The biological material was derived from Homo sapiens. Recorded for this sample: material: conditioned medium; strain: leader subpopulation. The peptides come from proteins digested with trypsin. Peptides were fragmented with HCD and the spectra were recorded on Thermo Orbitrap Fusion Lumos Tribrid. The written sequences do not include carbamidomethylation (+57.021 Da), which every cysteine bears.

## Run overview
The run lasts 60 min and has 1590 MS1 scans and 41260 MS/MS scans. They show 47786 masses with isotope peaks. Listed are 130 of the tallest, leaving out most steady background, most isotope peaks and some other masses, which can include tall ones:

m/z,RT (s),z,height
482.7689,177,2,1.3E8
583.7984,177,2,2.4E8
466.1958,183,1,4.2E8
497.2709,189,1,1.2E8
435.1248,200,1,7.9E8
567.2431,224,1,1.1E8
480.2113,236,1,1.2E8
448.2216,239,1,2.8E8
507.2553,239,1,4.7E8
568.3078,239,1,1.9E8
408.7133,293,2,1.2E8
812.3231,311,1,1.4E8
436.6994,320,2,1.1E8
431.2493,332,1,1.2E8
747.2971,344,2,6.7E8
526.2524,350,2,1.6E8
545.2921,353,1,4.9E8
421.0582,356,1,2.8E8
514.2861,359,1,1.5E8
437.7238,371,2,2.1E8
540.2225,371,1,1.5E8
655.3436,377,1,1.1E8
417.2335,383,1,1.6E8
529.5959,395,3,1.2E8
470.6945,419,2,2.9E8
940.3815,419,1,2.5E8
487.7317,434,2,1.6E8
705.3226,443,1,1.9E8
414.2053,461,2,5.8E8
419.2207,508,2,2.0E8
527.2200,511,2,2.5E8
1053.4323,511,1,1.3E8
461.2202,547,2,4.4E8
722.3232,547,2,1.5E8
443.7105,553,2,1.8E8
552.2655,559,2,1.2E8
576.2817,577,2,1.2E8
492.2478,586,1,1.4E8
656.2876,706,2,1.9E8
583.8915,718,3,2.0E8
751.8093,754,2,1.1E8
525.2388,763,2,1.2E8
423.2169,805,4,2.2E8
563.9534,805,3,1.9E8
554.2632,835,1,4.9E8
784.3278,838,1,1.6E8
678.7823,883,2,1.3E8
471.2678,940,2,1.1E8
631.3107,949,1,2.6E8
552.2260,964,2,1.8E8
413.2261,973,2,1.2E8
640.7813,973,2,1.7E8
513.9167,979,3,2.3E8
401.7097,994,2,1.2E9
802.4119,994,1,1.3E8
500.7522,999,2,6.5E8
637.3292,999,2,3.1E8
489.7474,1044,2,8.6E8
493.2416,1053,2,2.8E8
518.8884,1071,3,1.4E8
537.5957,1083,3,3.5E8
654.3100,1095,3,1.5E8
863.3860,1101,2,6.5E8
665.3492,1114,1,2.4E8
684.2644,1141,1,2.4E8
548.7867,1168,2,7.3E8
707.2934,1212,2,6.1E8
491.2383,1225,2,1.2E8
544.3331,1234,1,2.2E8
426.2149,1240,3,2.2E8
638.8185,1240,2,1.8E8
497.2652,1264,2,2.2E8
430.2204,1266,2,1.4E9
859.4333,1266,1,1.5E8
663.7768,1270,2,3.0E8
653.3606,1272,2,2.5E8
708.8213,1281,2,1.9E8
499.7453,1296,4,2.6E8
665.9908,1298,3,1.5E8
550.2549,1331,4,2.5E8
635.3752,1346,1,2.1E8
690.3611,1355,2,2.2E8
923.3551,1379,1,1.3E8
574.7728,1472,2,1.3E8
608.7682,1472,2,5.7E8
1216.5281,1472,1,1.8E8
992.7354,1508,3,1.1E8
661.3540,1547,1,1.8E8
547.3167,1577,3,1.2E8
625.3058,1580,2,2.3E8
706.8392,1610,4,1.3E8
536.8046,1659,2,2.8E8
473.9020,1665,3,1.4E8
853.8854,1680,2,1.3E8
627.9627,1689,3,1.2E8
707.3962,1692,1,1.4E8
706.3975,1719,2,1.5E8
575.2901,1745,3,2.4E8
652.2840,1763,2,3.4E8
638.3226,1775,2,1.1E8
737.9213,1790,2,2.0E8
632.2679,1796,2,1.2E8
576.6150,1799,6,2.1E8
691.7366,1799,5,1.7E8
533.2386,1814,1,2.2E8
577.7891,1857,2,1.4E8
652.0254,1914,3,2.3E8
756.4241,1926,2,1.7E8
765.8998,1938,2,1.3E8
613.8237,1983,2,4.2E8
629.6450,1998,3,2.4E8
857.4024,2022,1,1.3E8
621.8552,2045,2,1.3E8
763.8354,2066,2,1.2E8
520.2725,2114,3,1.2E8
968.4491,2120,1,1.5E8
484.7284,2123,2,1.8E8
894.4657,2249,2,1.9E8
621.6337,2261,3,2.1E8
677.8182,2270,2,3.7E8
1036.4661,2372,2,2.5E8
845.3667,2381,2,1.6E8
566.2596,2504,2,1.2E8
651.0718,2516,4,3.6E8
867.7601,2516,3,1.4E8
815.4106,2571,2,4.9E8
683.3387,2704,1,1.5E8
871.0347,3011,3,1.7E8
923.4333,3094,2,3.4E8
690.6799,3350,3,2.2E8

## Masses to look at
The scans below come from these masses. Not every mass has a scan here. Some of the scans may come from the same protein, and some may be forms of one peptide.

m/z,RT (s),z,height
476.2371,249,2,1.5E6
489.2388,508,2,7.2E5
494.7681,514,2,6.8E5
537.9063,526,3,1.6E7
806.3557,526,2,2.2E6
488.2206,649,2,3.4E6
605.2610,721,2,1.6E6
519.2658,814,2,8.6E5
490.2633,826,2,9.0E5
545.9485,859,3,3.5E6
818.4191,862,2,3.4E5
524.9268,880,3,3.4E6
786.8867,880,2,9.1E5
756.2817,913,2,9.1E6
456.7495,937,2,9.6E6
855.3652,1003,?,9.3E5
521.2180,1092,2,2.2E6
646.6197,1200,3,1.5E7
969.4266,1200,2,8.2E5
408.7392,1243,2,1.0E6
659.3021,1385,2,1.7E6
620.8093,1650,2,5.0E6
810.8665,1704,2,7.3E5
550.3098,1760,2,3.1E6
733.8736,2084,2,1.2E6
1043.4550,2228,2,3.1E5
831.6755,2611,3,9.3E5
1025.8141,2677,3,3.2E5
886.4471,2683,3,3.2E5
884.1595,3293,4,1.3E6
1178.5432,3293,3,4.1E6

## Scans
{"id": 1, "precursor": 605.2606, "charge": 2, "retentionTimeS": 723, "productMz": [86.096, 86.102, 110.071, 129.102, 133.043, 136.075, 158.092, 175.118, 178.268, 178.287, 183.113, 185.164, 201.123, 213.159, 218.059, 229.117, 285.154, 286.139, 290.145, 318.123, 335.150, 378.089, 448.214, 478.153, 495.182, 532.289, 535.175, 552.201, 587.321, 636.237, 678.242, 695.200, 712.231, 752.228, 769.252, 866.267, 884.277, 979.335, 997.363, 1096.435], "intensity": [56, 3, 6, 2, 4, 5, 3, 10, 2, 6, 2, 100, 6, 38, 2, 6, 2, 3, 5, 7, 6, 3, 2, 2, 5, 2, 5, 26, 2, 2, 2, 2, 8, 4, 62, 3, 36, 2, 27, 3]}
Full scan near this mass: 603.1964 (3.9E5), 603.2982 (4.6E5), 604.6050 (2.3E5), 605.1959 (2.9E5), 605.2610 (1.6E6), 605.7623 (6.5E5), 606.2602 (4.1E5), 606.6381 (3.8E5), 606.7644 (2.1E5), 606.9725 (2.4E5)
Identified fragments:
* 86.096 = immonium L/I
* 133.043 = immonium C(cam)
* 158.092 = y(1)-NH3
* 175.118 = y(1)
* 185.164 = a(2)
* 201.123 = internal-LD-CO
* 213.159 = b(2)
* 218.059 = internal-GC
* 229.117 = internal-LD
* 286.139 = internal-LDG
* 318.123 = y(2)-NH3
* 335.150 = y(2)
* 378.089 = internal-CGC
* 478.153 = y(3)-NH3
* 495.182 = y(3)
* 535.175 = y(4)-NH3
* 552.201 = y(4)
* 695.200 = y(5)-NH3
* 712.231 = y(5)
* 752.228 = y(6)-NH3
* 769.252 = y(6)
* 866.267 = y(7)-H2O
* 884.277 = y(7)
* 997.363 = y(8)
* 1096.435 = y(9)
Putative IDs:
- LVLDGCGCCR | very high, 99%

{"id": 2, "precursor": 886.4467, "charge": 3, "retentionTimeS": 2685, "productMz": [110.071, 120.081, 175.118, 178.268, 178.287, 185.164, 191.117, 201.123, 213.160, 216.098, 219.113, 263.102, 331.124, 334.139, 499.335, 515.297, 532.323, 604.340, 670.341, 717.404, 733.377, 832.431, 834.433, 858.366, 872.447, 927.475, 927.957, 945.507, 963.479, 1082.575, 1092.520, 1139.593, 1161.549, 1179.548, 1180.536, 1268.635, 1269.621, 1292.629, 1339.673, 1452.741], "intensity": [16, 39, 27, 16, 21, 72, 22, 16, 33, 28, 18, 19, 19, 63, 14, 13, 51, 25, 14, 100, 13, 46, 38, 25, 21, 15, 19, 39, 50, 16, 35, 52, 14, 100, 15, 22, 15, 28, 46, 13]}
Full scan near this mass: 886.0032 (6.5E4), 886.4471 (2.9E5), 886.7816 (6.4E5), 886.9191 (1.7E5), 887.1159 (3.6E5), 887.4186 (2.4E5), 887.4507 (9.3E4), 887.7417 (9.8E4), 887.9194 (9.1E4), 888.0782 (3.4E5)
Identified fragments:
* 110.071 = immonium H
* 120.081 = immonium F
* 175.118 = y(1)
* 185.164 = a(2)
* 201.123 = internal-LS
* 213.160 = b(2)
* 216.098 = internal-SQ
* 331.124 = internal-SQD
* 515.297 = y(4)-NH3
* 532.323 = y(4)
* 670.341 = y(12)++
* 717.404 = y(6)
* 832.431 = y(7)
* 872.447 = y(16)++
* 927.475 = y(17)-H2O++
* 927.957 = y(17)-NH3++
* 945.507 = y(8)
* 1082.575 = y(9)
* 1139.593 = y(10)
* 1268.635 = y(11)
* 1339.673 = y(12)
Putative IDs:
- VLSQDGSVQSGFLAEGHLDGQPFLR | very high, 99%

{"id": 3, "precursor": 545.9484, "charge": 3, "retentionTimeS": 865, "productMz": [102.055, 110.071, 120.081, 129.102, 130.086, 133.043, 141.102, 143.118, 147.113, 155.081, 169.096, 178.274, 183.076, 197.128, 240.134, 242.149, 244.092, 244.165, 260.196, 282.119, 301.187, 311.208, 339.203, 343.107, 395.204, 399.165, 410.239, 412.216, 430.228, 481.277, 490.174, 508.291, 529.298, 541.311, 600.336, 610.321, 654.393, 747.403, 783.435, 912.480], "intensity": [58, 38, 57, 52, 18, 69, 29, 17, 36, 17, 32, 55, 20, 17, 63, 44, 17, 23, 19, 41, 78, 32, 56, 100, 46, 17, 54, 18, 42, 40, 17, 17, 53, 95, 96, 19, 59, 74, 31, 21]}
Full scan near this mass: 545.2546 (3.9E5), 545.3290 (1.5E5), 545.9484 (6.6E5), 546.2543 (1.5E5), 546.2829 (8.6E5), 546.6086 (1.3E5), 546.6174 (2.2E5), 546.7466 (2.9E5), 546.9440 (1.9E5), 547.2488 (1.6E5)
Identified fragments:
* 102.055 = immonium E
* 110.071 = immonium H
* 129.102 = y(1)-H2O
* 130.086 = y(1)-NH3
* 141.102 = a(2)
* 147.113 = y(1)
* 169.096 = b(2)
* 240.134 = b(3)
* 242.149 = internal-AAV
* 260.196 = y(2)
* 282.119 = internal-GSH
* 311.208 = a(4)
* 339.203 = b(4)
* 395.204 = internal-IGSH
* 410.239 = b(5)
* 481.277 = b(6)
* 541.311 = y(5)
* 610.321 = b(7)
* 654.393 = y(6)
* 783.435 = y(7)
* 912.480 = y(8)
Putative IDs:
- PAAVAAENEEIGSHIK | very high, 99%

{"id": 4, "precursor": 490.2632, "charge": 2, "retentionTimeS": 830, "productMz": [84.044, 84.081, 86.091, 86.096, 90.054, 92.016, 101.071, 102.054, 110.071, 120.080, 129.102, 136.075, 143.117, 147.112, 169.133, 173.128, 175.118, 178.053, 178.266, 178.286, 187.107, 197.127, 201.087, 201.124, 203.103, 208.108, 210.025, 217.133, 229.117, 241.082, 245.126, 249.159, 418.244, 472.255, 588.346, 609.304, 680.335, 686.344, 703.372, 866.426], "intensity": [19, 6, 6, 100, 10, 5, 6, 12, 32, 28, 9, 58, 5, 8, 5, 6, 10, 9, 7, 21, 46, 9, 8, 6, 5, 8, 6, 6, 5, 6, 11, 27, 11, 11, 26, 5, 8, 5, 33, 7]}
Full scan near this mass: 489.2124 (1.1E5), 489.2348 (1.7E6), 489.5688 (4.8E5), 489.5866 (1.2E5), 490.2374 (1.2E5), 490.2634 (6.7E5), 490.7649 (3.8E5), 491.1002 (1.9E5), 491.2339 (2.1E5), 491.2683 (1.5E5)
Identified fragments:
* 84.044 = immonium E-H2O
* 86.096 = immonium L/I
* 90.054 = y(1)
* 102.054 = immonium E
* 110.071 = immonium H
* 187.107 = y(2)
* 201.124 = a(2)
* 229.117 = b(2)
* 609.304 = b(6)
* 680.335 = b(7)
Putative IDs:
- VEHGSVALPA | very high, 99%

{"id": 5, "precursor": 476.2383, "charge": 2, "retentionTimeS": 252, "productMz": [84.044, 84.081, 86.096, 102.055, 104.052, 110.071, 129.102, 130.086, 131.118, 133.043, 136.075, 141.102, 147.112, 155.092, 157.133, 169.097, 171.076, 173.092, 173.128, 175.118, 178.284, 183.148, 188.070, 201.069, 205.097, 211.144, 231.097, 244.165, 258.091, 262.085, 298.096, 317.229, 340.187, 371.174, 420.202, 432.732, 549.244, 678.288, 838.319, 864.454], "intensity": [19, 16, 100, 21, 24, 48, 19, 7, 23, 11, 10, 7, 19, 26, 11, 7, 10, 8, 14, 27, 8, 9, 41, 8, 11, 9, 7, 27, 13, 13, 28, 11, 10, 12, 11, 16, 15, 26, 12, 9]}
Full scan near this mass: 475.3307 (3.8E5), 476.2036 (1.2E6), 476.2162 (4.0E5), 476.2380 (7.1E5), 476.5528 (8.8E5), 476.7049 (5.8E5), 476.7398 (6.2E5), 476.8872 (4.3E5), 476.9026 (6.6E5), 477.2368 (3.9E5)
Identified fragments:
* 84.044 = immonium E-H2O
* 84.081 = immonium K-NH3
* 86.096 = immonium L/I
* 102.055 = immonium E
* 110.071 = immonium H
* 129.102 = y(1)-H2O
* 130.086 = y(1)-NH3
* 133.043 = immonium C(cam)
* 147.112 = y(1)
* 244.165 = y(2)
* 298.096 = b(2)
* 340.187 = internal-PLE
* 371.174 = internal-CPL
Putative IDs:
- HCPLEAPK | very low, 30%
- another sequence or form | moderate, 70%

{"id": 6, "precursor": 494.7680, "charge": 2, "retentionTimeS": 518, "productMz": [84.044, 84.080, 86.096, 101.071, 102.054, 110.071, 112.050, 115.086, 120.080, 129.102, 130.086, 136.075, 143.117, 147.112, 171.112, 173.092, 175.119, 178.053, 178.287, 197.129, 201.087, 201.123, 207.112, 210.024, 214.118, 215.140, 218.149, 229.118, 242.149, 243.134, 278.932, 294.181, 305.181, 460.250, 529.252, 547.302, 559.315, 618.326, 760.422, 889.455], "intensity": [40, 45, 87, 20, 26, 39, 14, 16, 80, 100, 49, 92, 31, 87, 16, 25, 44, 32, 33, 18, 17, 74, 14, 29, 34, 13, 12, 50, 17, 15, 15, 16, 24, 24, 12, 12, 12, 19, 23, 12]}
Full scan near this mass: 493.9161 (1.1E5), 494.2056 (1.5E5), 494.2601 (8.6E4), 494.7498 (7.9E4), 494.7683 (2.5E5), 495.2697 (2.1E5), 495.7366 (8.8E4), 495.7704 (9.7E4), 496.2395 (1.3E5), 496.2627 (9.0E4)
Identified fragments:
* 84.044 = immonium E-H2O
* 84.080 = immonium K-NH3
* 86.096 = immonium L/I
* 102.054 = immonium E
* 129.102 = y(1)-H2O
* 130.086 = y(1)-NH3
* 147.112 = y(1)
* 201.123 = a(2)
* 214.118 = internal-AAA
* 218.149 = y(2)
* 229.118 = b(2)
* 305.181 = y(3)
* 547.302 = y(5)
* 760.422 = y(8)
* 889.455 = y(9)
Putative IDs:
- VEAAAELSAK | very high, 99%

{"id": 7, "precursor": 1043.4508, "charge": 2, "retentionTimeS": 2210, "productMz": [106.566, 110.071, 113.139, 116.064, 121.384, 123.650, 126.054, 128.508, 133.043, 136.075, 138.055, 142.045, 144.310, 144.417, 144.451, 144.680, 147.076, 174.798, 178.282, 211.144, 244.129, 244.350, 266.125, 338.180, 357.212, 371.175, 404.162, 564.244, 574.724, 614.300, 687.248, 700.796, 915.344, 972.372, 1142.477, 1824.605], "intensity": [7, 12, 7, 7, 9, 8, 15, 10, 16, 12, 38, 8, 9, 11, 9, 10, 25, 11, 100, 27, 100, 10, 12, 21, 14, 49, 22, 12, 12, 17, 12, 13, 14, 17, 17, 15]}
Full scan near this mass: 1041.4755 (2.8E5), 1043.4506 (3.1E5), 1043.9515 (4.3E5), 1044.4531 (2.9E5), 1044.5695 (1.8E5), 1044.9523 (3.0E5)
Identified fragments:
* 110.071 = immonium H
* 133.043 = immonium C(cam)
* 147.076 = y(1)
* 244.129 = y(2)
* 266.125 = b(2)
* 371.175 = internal-CIP
* 404.162 = y(3)
* 614.300 = y(5)
* 915.344 = b(7)
* 972.372 = b(8)
* 1142.477 = b(10)
Putative IDs:
- HQCTCIDGAVGCIPLCPQ | high, 90%

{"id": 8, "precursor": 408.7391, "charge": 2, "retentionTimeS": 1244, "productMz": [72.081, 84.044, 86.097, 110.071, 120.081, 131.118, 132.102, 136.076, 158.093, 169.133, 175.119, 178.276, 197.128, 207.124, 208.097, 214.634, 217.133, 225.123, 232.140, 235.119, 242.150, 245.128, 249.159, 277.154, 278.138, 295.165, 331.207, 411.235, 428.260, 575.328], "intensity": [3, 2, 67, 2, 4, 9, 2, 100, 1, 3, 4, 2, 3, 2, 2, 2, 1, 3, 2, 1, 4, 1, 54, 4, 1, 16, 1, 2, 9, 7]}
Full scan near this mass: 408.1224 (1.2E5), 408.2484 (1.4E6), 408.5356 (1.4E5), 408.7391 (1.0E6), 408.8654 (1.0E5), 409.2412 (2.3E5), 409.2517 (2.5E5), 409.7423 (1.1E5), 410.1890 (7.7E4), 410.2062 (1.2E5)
Identified fragments:
* 72.081 = immonium V
* 84.044 = immonium Q-NH3
* 86.097 = immonium L/I
* 120.081 = immonium F
* 158.093 = y(1)-NH3
* 175.119 = y(1)
* 214.634 = y(4)++
* 225.123 = b(2)-NH3
* 232.140 = y(2)
* 242.150 = b(2)
* 331.207 = y(3)
* 411.235 = y(4)-NH3
* 428.260 = y(4)
* 575.328 = y(5)
Putative IDs:
- LQFPVGR | high, 85%
- another sequence or form | very low, 15%

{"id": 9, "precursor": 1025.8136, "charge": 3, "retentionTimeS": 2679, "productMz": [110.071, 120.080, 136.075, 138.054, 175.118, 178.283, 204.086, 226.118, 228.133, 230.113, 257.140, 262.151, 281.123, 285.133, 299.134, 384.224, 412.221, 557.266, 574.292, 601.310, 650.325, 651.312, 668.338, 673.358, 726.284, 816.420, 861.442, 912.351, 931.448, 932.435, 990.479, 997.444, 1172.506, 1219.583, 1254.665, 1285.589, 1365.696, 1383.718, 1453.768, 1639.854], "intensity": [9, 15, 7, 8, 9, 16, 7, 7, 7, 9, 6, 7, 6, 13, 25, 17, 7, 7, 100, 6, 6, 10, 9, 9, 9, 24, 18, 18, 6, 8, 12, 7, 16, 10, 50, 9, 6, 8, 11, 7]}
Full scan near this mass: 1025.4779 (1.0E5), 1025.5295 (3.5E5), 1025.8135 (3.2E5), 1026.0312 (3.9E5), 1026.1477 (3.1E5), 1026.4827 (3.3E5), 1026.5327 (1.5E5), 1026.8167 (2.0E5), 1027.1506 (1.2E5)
Identified fragments:
* 110.071 = immonium H
* 120.080 = immonium F
* 136.075 = immonium Y
* 175.118 = y(1)
* 226.118 = internal-PQ
* 228.133 = internal-NL
* 230.113 = internal-TQ
* 257.140 = a(2)
* 262.151 = y(2)
* 285.133 = b(2)
* 557.266 = y(5)-NH3
* 574.292 = y(5)
* 673.358 = y(6)
* 726.284 = b(5)
* 861.442 = y(8)
* 912.351 = b(7)
* 990.479 = y(9)
* 1172.506 = b(9)
* 1219.583 = y(11)
* 1285.589 = b(10)
Putative IDs:
- HFYYDGELFLSQNLETQESTVPQSSR | high, 90%

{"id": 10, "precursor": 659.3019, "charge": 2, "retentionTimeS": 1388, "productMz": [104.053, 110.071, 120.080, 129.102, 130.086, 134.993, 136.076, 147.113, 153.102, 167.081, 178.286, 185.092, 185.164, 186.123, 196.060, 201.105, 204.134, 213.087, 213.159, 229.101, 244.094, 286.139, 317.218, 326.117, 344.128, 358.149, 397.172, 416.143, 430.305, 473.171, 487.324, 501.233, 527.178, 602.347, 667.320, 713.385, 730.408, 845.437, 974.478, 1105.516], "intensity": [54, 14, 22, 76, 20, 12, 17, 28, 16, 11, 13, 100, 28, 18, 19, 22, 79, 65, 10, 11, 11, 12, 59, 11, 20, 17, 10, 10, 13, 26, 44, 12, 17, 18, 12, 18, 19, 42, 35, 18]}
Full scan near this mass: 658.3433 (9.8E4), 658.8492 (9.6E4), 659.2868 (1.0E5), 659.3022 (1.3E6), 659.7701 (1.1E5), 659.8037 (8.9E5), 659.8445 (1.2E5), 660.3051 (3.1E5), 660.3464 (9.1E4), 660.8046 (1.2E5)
Identified fragments:
* 104.053 = immonium M
* 129.102 = y(1)-H2O
* 130.086 = y(1)-NH3
* 147.113 = y(1)
* 185.092 = a(2)
* 186.123 = y(2)-H2O
* 201.105 = internal-PM-CO
* 204.134 = y(2)
* 213.087 = b(2)
* 229.101 = internal-PM
* 244.094 = internal-DQ
* 286.139 = internal-DGL
* 317.218 = y(3)
* 326.117 = b(3)-H2O
* 344.128 = b(3)
* 416.143 = internal-DQDG
* 430.305 = y(4)
* 473.171 = b(4)
* 487.324 = y(5)
* 602.347 = y(6)
* 713.385 = y(7)-NH3
* 730.408 = y(7)
* 845.437 = y(8)
* 974.478 = y(9)
* 1105.516 = y(10)
Putative IDs:
- DPMEDQDGLLGK | very high, 99%

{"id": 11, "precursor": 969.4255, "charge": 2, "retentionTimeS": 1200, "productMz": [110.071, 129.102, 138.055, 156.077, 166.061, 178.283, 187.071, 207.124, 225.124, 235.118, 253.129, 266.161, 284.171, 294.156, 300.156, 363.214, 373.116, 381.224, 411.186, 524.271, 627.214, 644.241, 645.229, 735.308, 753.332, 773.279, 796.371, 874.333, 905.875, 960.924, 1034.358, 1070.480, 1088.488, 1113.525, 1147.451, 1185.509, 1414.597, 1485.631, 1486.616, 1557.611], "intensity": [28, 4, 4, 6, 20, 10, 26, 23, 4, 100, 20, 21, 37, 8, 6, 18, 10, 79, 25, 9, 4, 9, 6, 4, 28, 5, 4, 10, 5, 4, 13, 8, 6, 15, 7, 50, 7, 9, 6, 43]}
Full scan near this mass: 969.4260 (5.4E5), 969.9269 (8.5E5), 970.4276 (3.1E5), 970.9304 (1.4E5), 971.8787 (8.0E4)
Identified fragments:
* 110.071 = immonium H
* 129.102 = y(1)-H2O
* 187.071 = internal-GE
* 207.124 = internal-PH-CO
* 225.124 = b(2)
* 235.118 = internal-PH
* 266.161 = y(2)-H2O
* 284.171 = y(2)
* 300.156 = internal-LGE
* 363.214 = y(3)-H2O
* 373.116 = internal-DPC
* 381.224 = y(3)
* 411.186 = b(4)
* 524.271 = b(5)
* 753.332 = y(6)
* 960.924 = prec-NH3++
* 1070.480 = b(9)
* 1185.509 = b(10)
* 1414.597 = y(11)
* 1557.611 = b(13)
Putative IDs:
- [-17.0265]-QLGELCTERDPCDPHK | high, 90%

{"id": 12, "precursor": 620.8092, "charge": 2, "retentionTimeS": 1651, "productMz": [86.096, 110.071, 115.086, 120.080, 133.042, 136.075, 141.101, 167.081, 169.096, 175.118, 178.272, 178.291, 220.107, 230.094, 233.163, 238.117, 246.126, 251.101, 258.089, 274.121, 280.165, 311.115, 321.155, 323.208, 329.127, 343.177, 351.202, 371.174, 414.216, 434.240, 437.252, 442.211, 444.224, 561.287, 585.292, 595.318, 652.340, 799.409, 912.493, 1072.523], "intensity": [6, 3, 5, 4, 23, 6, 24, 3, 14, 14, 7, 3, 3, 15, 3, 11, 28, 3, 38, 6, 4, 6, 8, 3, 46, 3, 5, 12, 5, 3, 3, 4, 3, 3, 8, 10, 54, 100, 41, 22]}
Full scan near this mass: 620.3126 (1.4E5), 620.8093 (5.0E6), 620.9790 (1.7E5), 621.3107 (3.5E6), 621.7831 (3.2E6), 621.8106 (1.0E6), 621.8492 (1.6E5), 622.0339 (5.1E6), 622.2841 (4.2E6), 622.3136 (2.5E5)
Identified fragments:
* 86.096 = immonium L/I
* 120.080 = immonium F
* 133.042 = immonium C(cam)
* 136.075 = immonium Y
* 141.101 = a(2)
* 169.096 = b(2)
* 175.118 = y(1)
* 230.094 = internal-PC-CO
* 246.126 = internal-CI-CO
* 258.089 = internal-PC
* 274.121 = internal-CI
* 311.115 = b(3)-H2O
* 321.155 = y(2)-NH3
* 329.127 = b(3)
* 371.174 = internal-PCI
* 414.216 = a(4)
* 437.252 = y(3)
* 442.211 = b(4)
* 585.292 = y(10)++
* 595.318 = y(5)
* 652.340 = y(6)
* 799.409 = y(7)
* 912.493 = y(8)
* 1072.523 = y(9)
Putative IDs:
- APCIFGGTVYR | very high, 99%

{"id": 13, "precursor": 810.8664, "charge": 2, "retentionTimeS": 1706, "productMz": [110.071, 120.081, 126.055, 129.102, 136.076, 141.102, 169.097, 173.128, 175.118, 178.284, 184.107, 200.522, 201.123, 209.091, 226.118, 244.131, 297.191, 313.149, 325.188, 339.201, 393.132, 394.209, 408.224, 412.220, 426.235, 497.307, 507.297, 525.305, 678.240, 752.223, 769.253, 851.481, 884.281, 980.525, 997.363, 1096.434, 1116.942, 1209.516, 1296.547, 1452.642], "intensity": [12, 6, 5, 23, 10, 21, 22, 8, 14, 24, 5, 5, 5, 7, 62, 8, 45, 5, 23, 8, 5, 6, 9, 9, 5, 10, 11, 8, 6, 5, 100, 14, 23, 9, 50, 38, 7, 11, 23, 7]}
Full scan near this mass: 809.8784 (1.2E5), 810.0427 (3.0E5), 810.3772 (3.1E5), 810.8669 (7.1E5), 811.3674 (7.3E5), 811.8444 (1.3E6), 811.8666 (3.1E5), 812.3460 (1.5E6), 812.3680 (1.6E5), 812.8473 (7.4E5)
Relative to scan 1, this peptide measures about 411.21 Da heavier. Shared peaks include scan 1's y(1), y(6), y(7), y(8) and y(9).
Identified fragments:
* 141.102 = a(2)
* 169.097 = b(2)
* 173.128 = internal-SL-CO
* 175.118 = y(1)
* 201.123 = internal-SL
* 226.118 = b(3)
* 297.191 = a(4)
* 325.188 = b(4)
* 394.209 = b(5)-H2O
* 412.220 = b(5)
* 497.307 = a(6)
* 507.297 = b(6)-H2O
* 525.305 = b(6)
* 752.223 = y(6)-NH3
* 769.253 = y(6)
* 884.281 = y(7)
* 997.363 = y(8)
* 1096.434 = y(9)
* 1209.516 = y(10)
* 1296.547 = y(11)
* 1452.642 = y(13)
Putative IDs:
- PAGVSLVLDGCGCCR | very high, 99%

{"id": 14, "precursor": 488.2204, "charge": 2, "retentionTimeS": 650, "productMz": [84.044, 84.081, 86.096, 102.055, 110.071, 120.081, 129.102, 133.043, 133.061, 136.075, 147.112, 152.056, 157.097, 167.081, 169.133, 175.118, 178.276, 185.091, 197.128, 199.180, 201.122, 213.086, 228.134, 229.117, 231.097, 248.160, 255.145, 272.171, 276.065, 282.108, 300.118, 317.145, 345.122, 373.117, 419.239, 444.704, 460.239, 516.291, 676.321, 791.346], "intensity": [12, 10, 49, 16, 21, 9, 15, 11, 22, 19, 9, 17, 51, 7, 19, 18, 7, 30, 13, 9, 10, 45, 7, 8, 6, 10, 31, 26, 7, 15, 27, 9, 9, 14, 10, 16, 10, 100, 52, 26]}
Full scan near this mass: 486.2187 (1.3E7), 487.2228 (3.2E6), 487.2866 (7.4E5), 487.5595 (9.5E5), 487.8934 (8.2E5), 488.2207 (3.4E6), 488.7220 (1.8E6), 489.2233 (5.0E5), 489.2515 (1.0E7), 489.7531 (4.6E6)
Identified fragments:
* 120.081 = immonium F
* 133.043 = immonium C(cam)
* 157.097 = a(2)
* 167.081 = b(2)-H2O
* 175.118 = y(1)
* 185.091 = b(2)
* 213.086 = internal-PD
* 255.145 = y(2)-NH3
* 272.171 = y(2)
* 276.065 = internal-DC
* 282.108 = b(3)-H2O
* 300.118 = b(3)
* 373.117 = internal-PDC
* 419.239 = y(3)
* 444.704 = y(7)++
* 516.291 = y(4)
* 676.321 = y(5)
* 791.346 = y(6)
Putative IDs:
- SPDCPFPR | very high, 99%

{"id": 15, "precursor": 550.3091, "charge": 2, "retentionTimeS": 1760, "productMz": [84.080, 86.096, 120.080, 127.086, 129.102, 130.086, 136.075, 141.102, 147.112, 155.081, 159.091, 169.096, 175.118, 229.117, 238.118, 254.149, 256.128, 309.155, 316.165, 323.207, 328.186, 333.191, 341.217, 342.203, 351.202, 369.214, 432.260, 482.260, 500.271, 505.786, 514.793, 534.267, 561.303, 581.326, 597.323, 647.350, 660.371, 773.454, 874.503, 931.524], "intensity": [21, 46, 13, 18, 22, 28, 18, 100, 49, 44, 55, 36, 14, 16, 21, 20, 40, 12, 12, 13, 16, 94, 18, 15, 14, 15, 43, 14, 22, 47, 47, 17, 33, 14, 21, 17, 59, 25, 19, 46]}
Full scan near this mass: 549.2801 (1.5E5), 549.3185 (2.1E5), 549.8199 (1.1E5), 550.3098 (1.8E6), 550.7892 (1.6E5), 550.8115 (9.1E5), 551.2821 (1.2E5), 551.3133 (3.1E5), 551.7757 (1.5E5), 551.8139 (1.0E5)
Identified fragments:
* 84.080 = immonium K-NH3
* 86.096 = immonium L/I
* 127.086 = internal-PG-CO
* 129.102 = y(1)-H2O
* 130.086 = y(1)-NH3
* 141.102 = a(2)
* 147.112 = y(1)
* 155.081 = internal-PG
* 159.091 = immonium W
* 169.096 = b(2)
* 229.117 = internal-VE
* 238.118 = internal-PGT-H2O
* 256.128 = internal-PGT
* 309.155 = b(4)-H2O
* 316.165 = y(2)-NH3
* 328.186 = internal-VEV
* 333.191 = y(2)
* 342.203 = internal-IVE
* 369.214 = internal-PGTI
* 432.260 = y(3)
* 505.786 = y(9)-H2O++
* 514.793 = y(9)++
* 561.303 = y(4)
* 597.323 = internal-PGTIVE
* 660.371 = y(5)
* 773.454 = y(6)
* 874.503 = y(7)
* 931.524 = y(8)
Putative IDs:
- APGTIVEVWK | very high, 99%

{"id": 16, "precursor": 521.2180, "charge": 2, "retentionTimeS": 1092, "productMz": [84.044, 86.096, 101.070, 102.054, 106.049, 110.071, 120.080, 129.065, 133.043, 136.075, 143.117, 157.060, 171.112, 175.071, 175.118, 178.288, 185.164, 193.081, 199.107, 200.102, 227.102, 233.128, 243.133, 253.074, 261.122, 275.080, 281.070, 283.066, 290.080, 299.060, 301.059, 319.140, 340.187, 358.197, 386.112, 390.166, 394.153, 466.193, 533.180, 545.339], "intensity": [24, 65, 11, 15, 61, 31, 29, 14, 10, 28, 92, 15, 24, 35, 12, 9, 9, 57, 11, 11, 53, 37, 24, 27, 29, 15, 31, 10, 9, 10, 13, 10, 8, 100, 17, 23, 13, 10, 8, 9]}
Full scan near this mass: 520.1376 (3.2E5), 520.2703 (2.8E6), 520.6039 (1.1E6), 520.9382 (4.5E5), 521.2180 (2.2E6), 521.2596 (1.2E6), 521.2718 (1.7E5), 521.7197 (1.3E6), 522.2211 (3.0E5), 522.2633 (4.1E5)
Identified fragments:
* 84.044 = immonium E-H2O
* 86.096 = immonium L/I
* 102.054 = immonium E
* 106.049 = y(1)
* 120.080 = immonium F
* 133.043 = immonium C(cam)
* 143.117 = a(2)
* 171.112 = b(2)
* 175.071 = y(2)-H2O
* 193.081 = y(2)
* 319.140 = internal-NFG
Putative IDs:
- GLECNFGASS | low, 40%
- another sequence or form | low, 60%

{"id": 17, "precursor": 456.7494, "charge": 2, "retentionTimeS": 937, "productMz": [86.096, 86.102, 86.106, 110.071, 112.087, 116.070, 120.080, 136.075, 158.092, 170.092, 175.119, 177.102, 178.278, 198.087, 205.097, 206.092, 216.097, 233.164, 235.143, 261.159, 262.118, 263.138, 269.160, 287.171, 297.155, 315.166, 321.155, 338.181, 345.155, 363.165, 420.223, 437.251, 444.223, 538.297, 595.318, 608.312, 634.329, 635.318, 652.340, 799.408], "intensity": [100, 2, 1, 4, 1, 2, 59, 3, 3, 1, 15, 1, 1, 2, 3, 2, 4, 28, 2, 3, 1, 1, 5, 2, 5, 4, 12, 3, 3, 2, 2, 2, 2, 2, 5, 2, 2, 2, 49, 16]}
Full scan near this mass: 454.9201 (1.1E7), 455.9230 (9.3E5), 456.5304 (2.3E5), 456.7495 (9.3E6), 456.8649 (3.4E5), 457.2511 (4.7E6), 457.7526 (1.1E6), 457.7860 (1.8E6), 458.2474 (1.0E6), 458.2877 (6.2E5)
Against scan 12, the neutral mass is about 328.12 Da lighter. Shared peaks include scan 12's y(1), y(3), y(5), y(6) and y(7).
Identified fragments:
* 86.096 = immonium L/I
* 112.087 = immonium R-NH3
* 120.080 = immonium F
* 136.075 = immonium Y
* 158.092 = y(1)-NH3
* 175.119 = y(1)
* 177.102 = internal-FG-CO
* 198.087 = internal-GGT-H2O
* 205.097 = internal-FG
* 216.097 = internal-GGT
* 233.164 = a(2)
* 235.143 = internal-VY-CO
* 261.159 = b(2)
* 262.118 = internal-FGG
* 263.138 = internal-VY
* 315.166 = internal-GGTV
* 321.155 = y(2)-NH3
* 338.181 = y(2)
* 363.165 = internal-FGGT
* 420.223 = y(3)-NH3
* 437.251 = y(3)
* 538.297 = y(4)
* 595.318 = y(5)
* 634.329 = y(6)-H2O
* 635.318 = y(6)-NH3
* 652.340 = y(6)
* 799.408 = y(7)
Putative IDs:
- IFGGTVYR | very high, 99%

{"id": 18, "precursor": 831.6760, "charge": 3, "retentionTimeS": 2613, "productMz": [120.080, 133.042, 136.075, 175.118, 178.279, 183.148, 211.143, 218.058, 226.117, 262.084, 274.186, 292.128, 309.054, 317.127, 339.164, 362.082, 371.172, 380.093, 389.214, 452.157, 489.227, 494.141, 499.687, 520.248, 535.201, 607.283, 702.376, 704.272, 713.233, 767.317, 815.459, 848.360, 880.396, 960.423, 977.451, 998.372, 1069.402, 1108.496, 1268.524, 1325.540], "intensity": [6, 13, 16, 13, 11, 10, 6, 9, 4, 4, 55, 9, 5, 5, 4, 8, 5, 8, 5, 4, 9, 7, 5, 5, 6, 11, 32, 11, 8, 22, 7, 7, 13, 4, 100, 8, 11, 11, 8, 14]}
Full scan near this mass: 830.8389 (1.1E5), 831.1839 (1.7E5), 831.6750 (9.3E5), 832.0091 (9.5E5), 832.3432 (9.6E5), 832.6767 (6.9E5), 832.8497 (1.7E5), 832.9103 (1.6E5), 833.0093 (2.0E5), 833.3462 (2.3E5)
Identified fragments:
* 133.042 = immonium C(cam)
* 136.075 = immonium Y
* 175.118 = y(1)
* 183.148 = internal-PL-CO
* 211.143 = internal-PL
* 218.058 = internal-GC
* 262.084 = internal-CT
* 274.186 = y(2)
* 292.128 = b(2)
* 317.127 = internal-VGC
* 371.172 = internal-PLC
* 389.214 = y(3)
* 452.157 = b(3)
* 489.227 = y(8)++
* 520.248 = y(4)
* 535.201 = b(4)-H2O
* 607.283 = y(5)
* 704.272 = internal-PLCSMD
* 713.233 = b(5)
* 767.317 = y(6)
* 880.396 = y(7)
* 960.423 = y(8)-NH3
* 977.451 = y(8)
* 998.372 = b(8)
* 1069.402 = b(9)
* 1108.496 = y(9)
* 1268.524 = y(10)
* 1325.540 = y(11)
Putative IDs:
- YQCTCLDGAVGCMPLCSMDVR | very high, 99%

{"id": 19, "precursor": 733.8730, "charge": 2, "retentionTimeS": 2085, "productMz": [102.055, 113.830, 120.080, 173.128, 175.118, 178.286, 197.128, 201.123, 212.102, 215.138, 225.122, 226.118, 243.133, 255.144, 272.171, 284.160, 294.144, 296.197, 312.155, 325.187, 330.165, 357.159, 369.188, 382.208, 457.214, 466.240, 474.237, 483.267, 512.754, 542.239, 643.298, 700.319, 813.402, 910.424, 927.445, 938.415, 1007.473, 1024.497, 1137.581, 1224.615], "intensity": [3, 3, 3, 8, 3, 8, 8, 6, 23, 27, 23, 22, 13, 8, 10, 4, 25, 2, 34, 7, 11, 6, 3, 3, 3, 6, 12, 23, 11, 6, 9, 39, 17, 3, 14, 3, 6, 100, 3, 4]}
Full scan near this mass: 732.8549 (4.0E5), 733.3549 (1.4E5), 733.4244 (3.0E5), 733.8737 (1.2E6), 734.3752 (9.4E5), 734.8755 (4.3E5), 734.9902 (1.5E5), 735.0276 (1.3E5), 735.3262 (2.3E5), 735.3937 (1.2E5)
Identified fragments:
* 102.055 = a(1)
* 173.128 = internal-LS-CO
* 175.118 = y(1)
* 201.123 = internal-LS
* 212.102 = internal-PN
* 215.138 = a(2)
* 225.122 = b(2)-H2O
* 243.133 = b(2)
* 255.144 = y(2)-NH3
* 272.171 = y(2)
* 312.155 = b(3)-H2O
* 325.187 = internal-LPN
* 330.165 = b(3)
* 369.188 = y(3)-NH3
* 382.208 = internal-PNLG
* 466.240 = y(4)-NH3
* 483.267 = y(4)
* 512.754 = y(9)++
* 542.239 = internal-PNLGC
* 643.298 = y(5)
* 700.319 = y(6)
* 813.402 = y(7)
* 910.424 = y(8)-NH3
* 927.445 = y(8)
* 1007.473 = y(9)-NH3
* 1024.497 = y(9)
* 1137.581 = y(10)
* 1224.615 = y(11)
Putative IDs:
- ELSLPNLGCPNPR | very high, 99%

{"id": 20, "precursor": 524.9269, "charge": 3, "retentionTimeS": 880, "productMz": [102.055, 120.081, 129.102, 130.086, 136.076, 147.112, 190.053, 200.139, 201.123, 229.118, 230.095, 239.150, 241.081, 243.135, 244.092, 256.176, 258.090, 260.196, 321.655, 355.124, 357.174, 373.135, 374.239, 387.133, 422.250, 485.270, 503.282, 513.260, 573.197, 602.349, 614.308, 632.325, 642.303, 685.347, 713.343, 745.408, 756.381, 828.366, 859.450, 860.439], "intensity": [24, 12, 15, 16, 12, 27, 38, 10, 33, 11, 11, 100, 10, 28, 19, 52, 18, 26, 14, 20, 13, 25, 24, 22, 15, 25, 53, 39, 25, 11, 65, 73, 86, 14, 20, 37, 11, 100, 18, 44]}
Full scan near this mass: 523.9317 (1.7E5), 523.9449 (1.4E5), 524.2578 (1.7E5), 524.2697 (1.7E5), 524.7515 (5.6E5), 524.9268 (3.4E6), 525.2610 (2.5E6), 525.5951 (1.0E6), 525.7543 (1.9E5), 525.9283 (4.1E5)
Identified fragments:
* 102.055 = immonium E
* 120.081 = b(2)-NH3++
* 129.102 = y(1)-H2O
* 130.086 = y(1)-NH3
* 147.112 = y(1)
* 201.123 = internal-DL-CO
* 229.118 = internal-DL
* 230.095 = internal-PC-CO
* 239.150 = b(2)-NH3
* 243.135 = internal-LE
* 244.092 = internal-EN
* 256.176 = b(2)
* 258.090 = internal-PC
* 260.196 = y(2)
* 321.655 = b(5)++
* 355.124 = internal-EEN-H2O
* 357.174 = b(6)++
* 373.135 = internal-EEN
* 374.239 = y(3)
* 387.133 = internal-PCE
* 485.270 = y(4)-H2O
* 503.282 = y(4)
* 513.260 = b(4)
* 573.197 = internal-PCEAD
* 614.308 = y(5)-H2O
* 632.325 = y(5)
* 642.303 = b(5)
* 685.347 = a(6)
* 713.343 = b(6)
* 745.408 = y(6)
* 828.366 = b(7)
* 860.439 = y(7)
Putative IDs:
- VRPCEADLEENIK | very high, 99%

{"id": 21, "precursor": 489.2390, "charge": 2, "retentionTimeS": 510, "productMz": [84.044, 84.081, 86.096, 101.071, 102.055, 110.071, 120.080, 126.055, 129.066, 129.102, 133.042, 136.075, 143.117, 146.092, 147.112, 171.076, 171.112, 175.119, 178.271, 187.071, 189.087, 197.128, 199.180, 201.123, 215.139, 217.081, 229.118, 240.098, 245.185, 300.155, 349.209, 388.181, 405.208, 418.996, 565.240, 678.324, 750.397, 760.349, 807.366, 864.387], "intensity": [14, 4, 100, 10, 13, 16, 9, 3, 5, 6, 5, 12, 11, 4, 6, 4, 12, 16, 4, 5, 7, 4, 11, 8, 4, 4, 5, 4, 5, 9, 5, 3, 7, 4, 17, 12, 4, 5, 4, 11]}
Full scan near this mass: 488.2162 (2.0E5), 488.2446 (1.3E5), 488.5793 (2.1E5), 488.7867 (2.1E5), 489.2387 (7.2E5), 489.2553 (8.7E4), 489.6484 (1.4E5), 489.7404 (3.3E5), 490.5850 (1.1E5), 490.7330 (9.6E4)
Identified fragments:
* 84.044 = immonium E-H2O
* 86.096 = immonium L/I
* 102.055 = immonium E
* 133.042 = immonium C(cam)
* 143.117 = a(2)
* 171.112 = b(2)
* 175.119 = y(1)
* 187.071 = internal-GE
* 300.155 = b(3)
* 388.181 = y(3)-NH3
* 405.208 = y(3)
* 565.240 = y(4)
* 678.324 = y(5)
* 807.366 = y(6)
* 864.387 = y(7)
Putative IDs:
- LGELCTER | very high, 99%

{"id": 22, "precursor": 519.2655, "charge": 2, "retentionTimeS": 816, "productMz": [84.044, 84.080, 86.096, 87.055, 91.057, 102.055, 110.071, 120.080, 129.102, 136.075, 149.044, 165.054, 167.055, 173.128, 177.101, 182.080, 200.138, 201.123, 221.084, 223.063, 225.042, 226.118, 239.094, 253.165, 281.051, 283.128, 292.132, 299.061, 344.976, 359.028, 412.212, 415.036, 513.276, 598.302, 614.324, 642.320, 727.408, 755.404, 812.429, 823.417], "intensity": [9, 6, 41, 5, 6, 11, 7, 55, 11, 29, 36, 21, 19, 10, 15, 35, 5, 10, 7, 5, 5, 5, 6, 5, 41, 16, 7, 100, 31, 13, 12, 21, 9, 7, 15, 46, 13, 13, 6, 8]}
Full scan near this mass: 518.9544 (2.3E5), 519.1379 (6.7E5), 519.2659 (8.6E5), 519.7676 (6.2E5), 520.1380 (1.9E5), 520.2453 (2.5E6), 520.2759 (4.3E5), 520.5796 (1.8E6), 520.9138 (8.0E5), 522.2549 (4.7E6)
Identified fragments:
* 84.044 = immonium E-H2O
* 86.096 = immonium L/I
* 87.055 = immonium N
* 102.055 = immonium E
* 136.075 = immonium Y
* 182.080 = y(1)
* 253.165 = b(2)-NH3
* 283.128 = y(2)
* 513.276 = b(4)
* 614.324 = a(5)
* 642.320 = b(5)
* 727.408 = a(6)
* 755.404 = b(6)
Putative IDs:
- LRENELTY | very high, 98%

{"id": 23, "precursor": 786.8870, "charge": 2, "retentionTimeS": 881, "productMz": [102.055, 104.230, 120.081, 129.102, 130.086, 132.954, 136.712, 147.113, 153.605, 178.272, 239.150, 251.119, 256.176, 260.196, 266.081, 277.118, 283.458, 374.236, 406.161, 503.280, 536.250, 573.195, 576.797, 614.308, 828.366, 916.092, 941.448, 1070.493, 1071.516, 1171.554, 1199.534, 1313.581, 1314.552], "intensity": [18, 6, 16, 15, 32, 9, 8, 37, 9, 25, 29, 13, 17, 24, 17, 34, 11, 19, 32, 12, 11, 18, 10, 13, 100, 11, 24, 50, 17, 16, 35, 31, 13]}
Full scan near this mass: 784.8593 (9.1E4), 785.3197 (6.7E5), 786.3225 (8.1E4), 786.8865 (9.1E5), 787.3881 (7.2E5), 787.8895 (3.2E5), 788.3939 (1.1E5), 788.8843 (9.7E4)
Same neutral mass as scan 20, in a different charge state and at about the same time. Recurring here: scan 20's b(2), b(7), y(1), y(2), y(3) and y(4).
Identified fragments:
* 102.055 = immonium E
* 129.102 = y(1)-H2O
* 130.086 = y(1)-NH3
* 147.113 = y(1)
* 239.150 = b(2)-NH3
* 256.176 = b(2)
* 260.196 = y(2)
* 374.236 = y(3)
* 503.280 = y(4)
* 573.195 = internal-PCEAD
* 614.308 = y(5)-H2O
* 828.366 = b(7)
* 941.448 = b(8)
* 1070.493 = b(9)
* 1199.534 = b(10)
* 1313.581 = b(11)
Putative IDs:
- VRPCEADLEENIK | very high, 99%

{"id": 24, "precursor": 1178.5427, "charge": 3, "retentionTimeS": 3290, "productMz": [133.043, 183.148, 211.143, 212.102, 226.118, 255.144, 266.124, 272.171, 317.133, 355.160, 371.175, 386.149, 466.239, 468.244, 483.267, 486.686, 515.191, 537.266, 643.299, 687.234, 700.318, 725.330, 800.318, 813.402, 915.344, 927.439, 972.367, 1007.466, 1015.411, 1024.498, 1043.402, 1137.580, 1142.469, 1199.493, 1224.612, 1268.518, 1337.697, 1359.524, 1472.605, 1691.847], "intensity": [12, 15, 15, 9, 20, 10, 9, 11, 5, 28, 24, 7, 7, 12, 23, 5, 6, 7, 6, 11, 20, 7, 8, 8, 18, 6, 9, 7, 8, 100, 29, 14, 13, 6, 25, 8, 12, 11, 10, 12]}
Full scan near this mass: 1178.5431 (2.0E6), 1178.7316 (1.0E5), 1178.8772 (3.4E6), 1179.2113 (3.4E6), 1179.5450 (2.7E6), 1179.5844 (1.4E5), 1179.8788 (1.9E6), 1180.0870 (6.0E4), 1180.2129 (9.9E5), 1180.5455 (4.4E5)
Compared with scan 7, this peptide measures about 1447.72 Da heavier. Recurring here: scan 7's b(2), b(7), b(8) and b(10). Moved by the same mass: that scan's y(2) to 1691.847 (y(15) here).
Identified fragments:
* 133.043 = immonium C(cam)
* 183.148 = internal-IP-CO
* 211.143 = internal-IP
* 212.102 = internal-PN
* 226.118 = internal-PQ
* 255.144 = y(2)-NH3
* 266.124 = b(2)
* 272.171 = y(2)
* 355.160 = internal-PQE
* 371.175 = internal-CIP
* 386.149 = internal-CPQ
* 466.239 = y(4)-NH3
* 468.244 = internal-PQEL
* 483.267 = y(4)
* 486.686 = b(8)++
* 515.191 = internal-CPQE
* 643.299 = y(5)
* 687.234 = b(5)
* 700.318 = y(6)
* 725.330 = internal-PLCPQE
* 800.318 = b(6)
* 813.402 = y(7)
* 915.344 = b(7)
* 927.439 = y(8)
* 972.367 = b(8)
* 1007.466 = y(9)-NH3
* 1015.411 = a(9)
* 1024.498 = y(9)
* 1043.402 = b(9)
* 1137.580 = y(10)
* 1142.469 = b(10)
* 1199.493 = b(11)
* 1224.612 = y(11)
* 1337.697 = y(12)
* 1359.524 = b(12)
* 1472.605 = b(13)
* 1691.847 = y(15)
Putative IDs:
- HQCTCIDGAVGCIPLCPQELSLPNLGCPNPR | very high, 99%

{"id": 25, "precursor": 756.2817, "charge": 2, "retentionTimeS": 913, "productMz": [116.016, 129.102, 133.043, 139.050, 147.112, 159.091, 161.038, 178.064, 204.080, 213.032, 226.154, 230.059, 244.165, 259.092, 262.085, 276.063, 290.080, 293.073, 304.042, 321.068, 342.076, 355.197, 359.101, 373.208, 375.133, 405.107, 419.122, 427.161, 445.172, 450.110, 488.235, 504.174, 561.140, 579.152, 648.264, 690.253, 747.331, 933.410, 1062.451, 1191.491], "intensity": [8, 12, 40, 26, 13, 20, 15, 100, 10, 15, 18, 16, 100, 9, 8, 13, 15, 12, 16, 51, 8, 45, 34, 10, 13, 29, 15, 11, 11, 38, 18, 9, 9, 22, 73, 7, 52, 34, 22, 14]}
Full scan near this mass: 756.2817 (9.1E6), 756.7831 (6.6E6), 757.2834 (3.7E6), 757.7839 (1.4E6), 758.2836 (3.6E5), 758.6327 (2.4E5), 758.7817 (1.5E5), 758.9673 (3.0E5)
Identified fragments:
* 129.102 = y(1)-H2O
* 133.043 = a(1)
* 147.112 = y(1)
* 159.091 = immonium W
* 226.154 = y(2)-H2O
* 244.165 = y(2)
* 259.092 = internal-EE
* 262.085 = internal-CE-CO
* 276.063 = internal-CD
* 290.080 = internal-CE
* 293.073 = a(2)
* 321.068 = b(2)
* 355.197 = y(3)-H2O
* 373.208 = y(3)
* 375.133 = internal-VCD
* 405.107 = internal-CDE
* 419.122 = internal-CEE
* 427.161 = internal-EEW-H2O
* 445.172 = internal-EEW
* 450.110 = b(3)
* 488.235 = y(4)
* 504.174 = internal-VCDE
* 561.140 = b(4)-H2O
* 579.152 = b(4)
* 648.264 = y(5)
* 747.331 = y(6)
* 933.410 = y(7)
* 1062.451 = y(8)
* 1191.491 = y(9)
Putative IDs:
- CCEEWVCDEPK | very high, 99%

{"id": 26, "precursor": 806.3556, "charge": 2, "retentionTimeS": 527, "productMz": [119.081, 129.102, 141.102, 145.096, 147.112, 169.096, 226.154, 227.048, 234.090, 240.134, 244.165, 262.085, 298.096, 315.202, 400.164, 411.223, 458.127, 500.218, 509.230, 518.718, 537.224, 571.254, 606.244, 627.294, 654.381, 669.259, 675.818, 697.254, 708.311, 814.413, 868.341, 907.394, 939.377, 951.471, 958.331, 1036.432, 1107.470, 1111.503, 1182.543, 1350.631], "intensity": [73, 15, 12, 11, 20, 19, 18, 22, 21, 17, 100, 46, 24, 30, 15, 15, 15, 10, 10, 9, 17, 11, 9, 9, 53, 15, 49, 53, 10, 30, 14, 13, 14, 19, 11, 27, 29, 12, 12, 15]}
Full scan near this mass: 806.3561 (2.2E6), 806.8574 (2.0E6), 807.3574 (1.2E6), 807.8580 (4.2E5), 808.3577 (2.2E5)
Identified fragments:
* 129.102 = y(1)-H2O
* 141.102 = internal-PA-CO
* 147.112 = y(1)
* 169.096 = internal-PA
* 226.154 = y(2)-H2O
* 234.090 = a(2)
* 240.134 = internal-PAA
* 244.165 = y(2)
* 262.085 = b(2)
* 298.096 = internal-CH
* 315.202 = y(3)
* 400.164 = internal-CPAA
* 411.223 = internal-PLEA
* 458.127 = internal-CHC
* 500.218 = internal-CPLE
* 537.224 = internal-PAACH
* 627.294 = y(11)++
* 654.381 = y(6)
* 675.818 = y(12)++
* 697.254 = internal-PAACHC
* 814.413 = y(7)
* 951.471 = y(8)
* 958.331 = b(8)
* 1111.503 = y(9)
* 1182.543 = y(10)
* 1350.631 = y(12)
Putative IDs:
- TCPAACHCPLEAPK | very high, 99%

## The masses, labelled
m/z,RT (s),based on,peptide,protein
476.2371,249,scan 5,HCPLEAPK (only a guess),"CCN1, if the peptide is right"
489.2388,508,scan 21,LGELCTER,CCN2
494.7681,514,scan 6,VEAAAELSAK,PTMS
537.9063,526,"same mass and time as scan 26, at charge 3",TCPAACHCPLEAPK,CCN1
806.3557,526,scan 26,TCPAACHCPLEAPK,CCN1
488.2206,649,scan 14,SPDCPFPR,CCN2
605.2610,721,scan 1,LVLDGCGCCR,CCN2 (or a close relative)
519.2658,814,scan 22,LRENELTY,CD59
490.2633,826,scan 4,VEHGSVALPA,TLN1
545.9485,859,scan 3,PAAVAAENEEIGSHIK,TLN1
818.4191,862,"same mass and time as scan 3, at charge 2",PAAVAAENEEIGSHIK,TLN1
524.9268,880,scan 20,VRPCEADLEENIK,CCN2
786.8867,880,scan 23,VRPCEADLEENIK,CCN2
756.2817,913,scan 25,CCEEWVCDEPK,CCN2
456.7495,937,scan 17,IFGGTVYR,CCN2
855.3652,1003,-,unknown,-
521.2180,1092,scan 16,GLECNFGASS (only a guess),"CCN1, if the peptide is right"
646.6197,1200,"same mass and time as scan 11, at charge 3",[-17.0265]-QLGELCTERDPCDPHK,CCN2
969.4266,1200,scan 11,[-17.0265]-QLGELCTERDPCDPHK,CCN2
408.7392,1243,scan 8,LQFPVGR,H2AC1 (or a close relative)
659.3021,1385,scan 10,DPMEDQDGLLGK,CCN1
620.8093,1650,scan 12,APCIFGGTVYR,CCN2
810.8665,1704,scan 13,PAGVSLVLDGCGCCR,CCN2
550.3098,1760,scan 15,APGTIVEVWK,HEXB
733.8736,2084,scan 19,ELSLPNLGCPNPR,CCN1
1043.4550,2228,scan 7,HQCTCIDGAVGCIPLCPQ,CCN1
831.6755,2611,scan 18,YQCTCLDGAVGCMPLCSMDVR,CCN2
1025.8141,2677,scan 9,HFYYDGELFLSQNLETQESTVPQSSR,MICB
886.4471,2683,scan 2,VLSQDGSVQSGFLAEGHLDGQPFLR,MICB
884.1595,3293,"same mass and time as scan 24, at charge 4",HQCTCIDGAVGCIPLCPQELSLPNLGCPNPR,CCN1
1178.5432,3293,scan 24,HQCTCIDGAVGCIPLCPQELSLPNLGCPNPR,CCN1

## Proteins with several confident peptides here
- Scans 1, 11, 12, 13, 14, 17, 18, 20, 21, 23 and 25: 10 peptides of CCN family member 2 (CCN2, P29279). These scans cover residues 44-58, 63-78, 101-111, 122-142, 145-152, 160-170 and 239-251 of its 349 residues. 1 of the peptides could also come from a close relative.
- Scans 2 and 9: 2 peptides of MHC class I polypeptide-related sequence B (MICB, Q29980). These scans cover residues 34-58 and 132-157 of its 383 residues.
- Scans 3 and 4: 2 peptides of Talin-1 (TLN1, Q9Y490). These scans cover residues 442-451 and 1902-1917 of its 2541 residues.
- Scans 7, 10, 19, 24 and 26: 5 peptides of CCN family member 1 (CCN1, O00622). These scans cover residues 25-38, 119-149 and 170-181 of its 381 residues. Scans 5 and 16 may belong here too.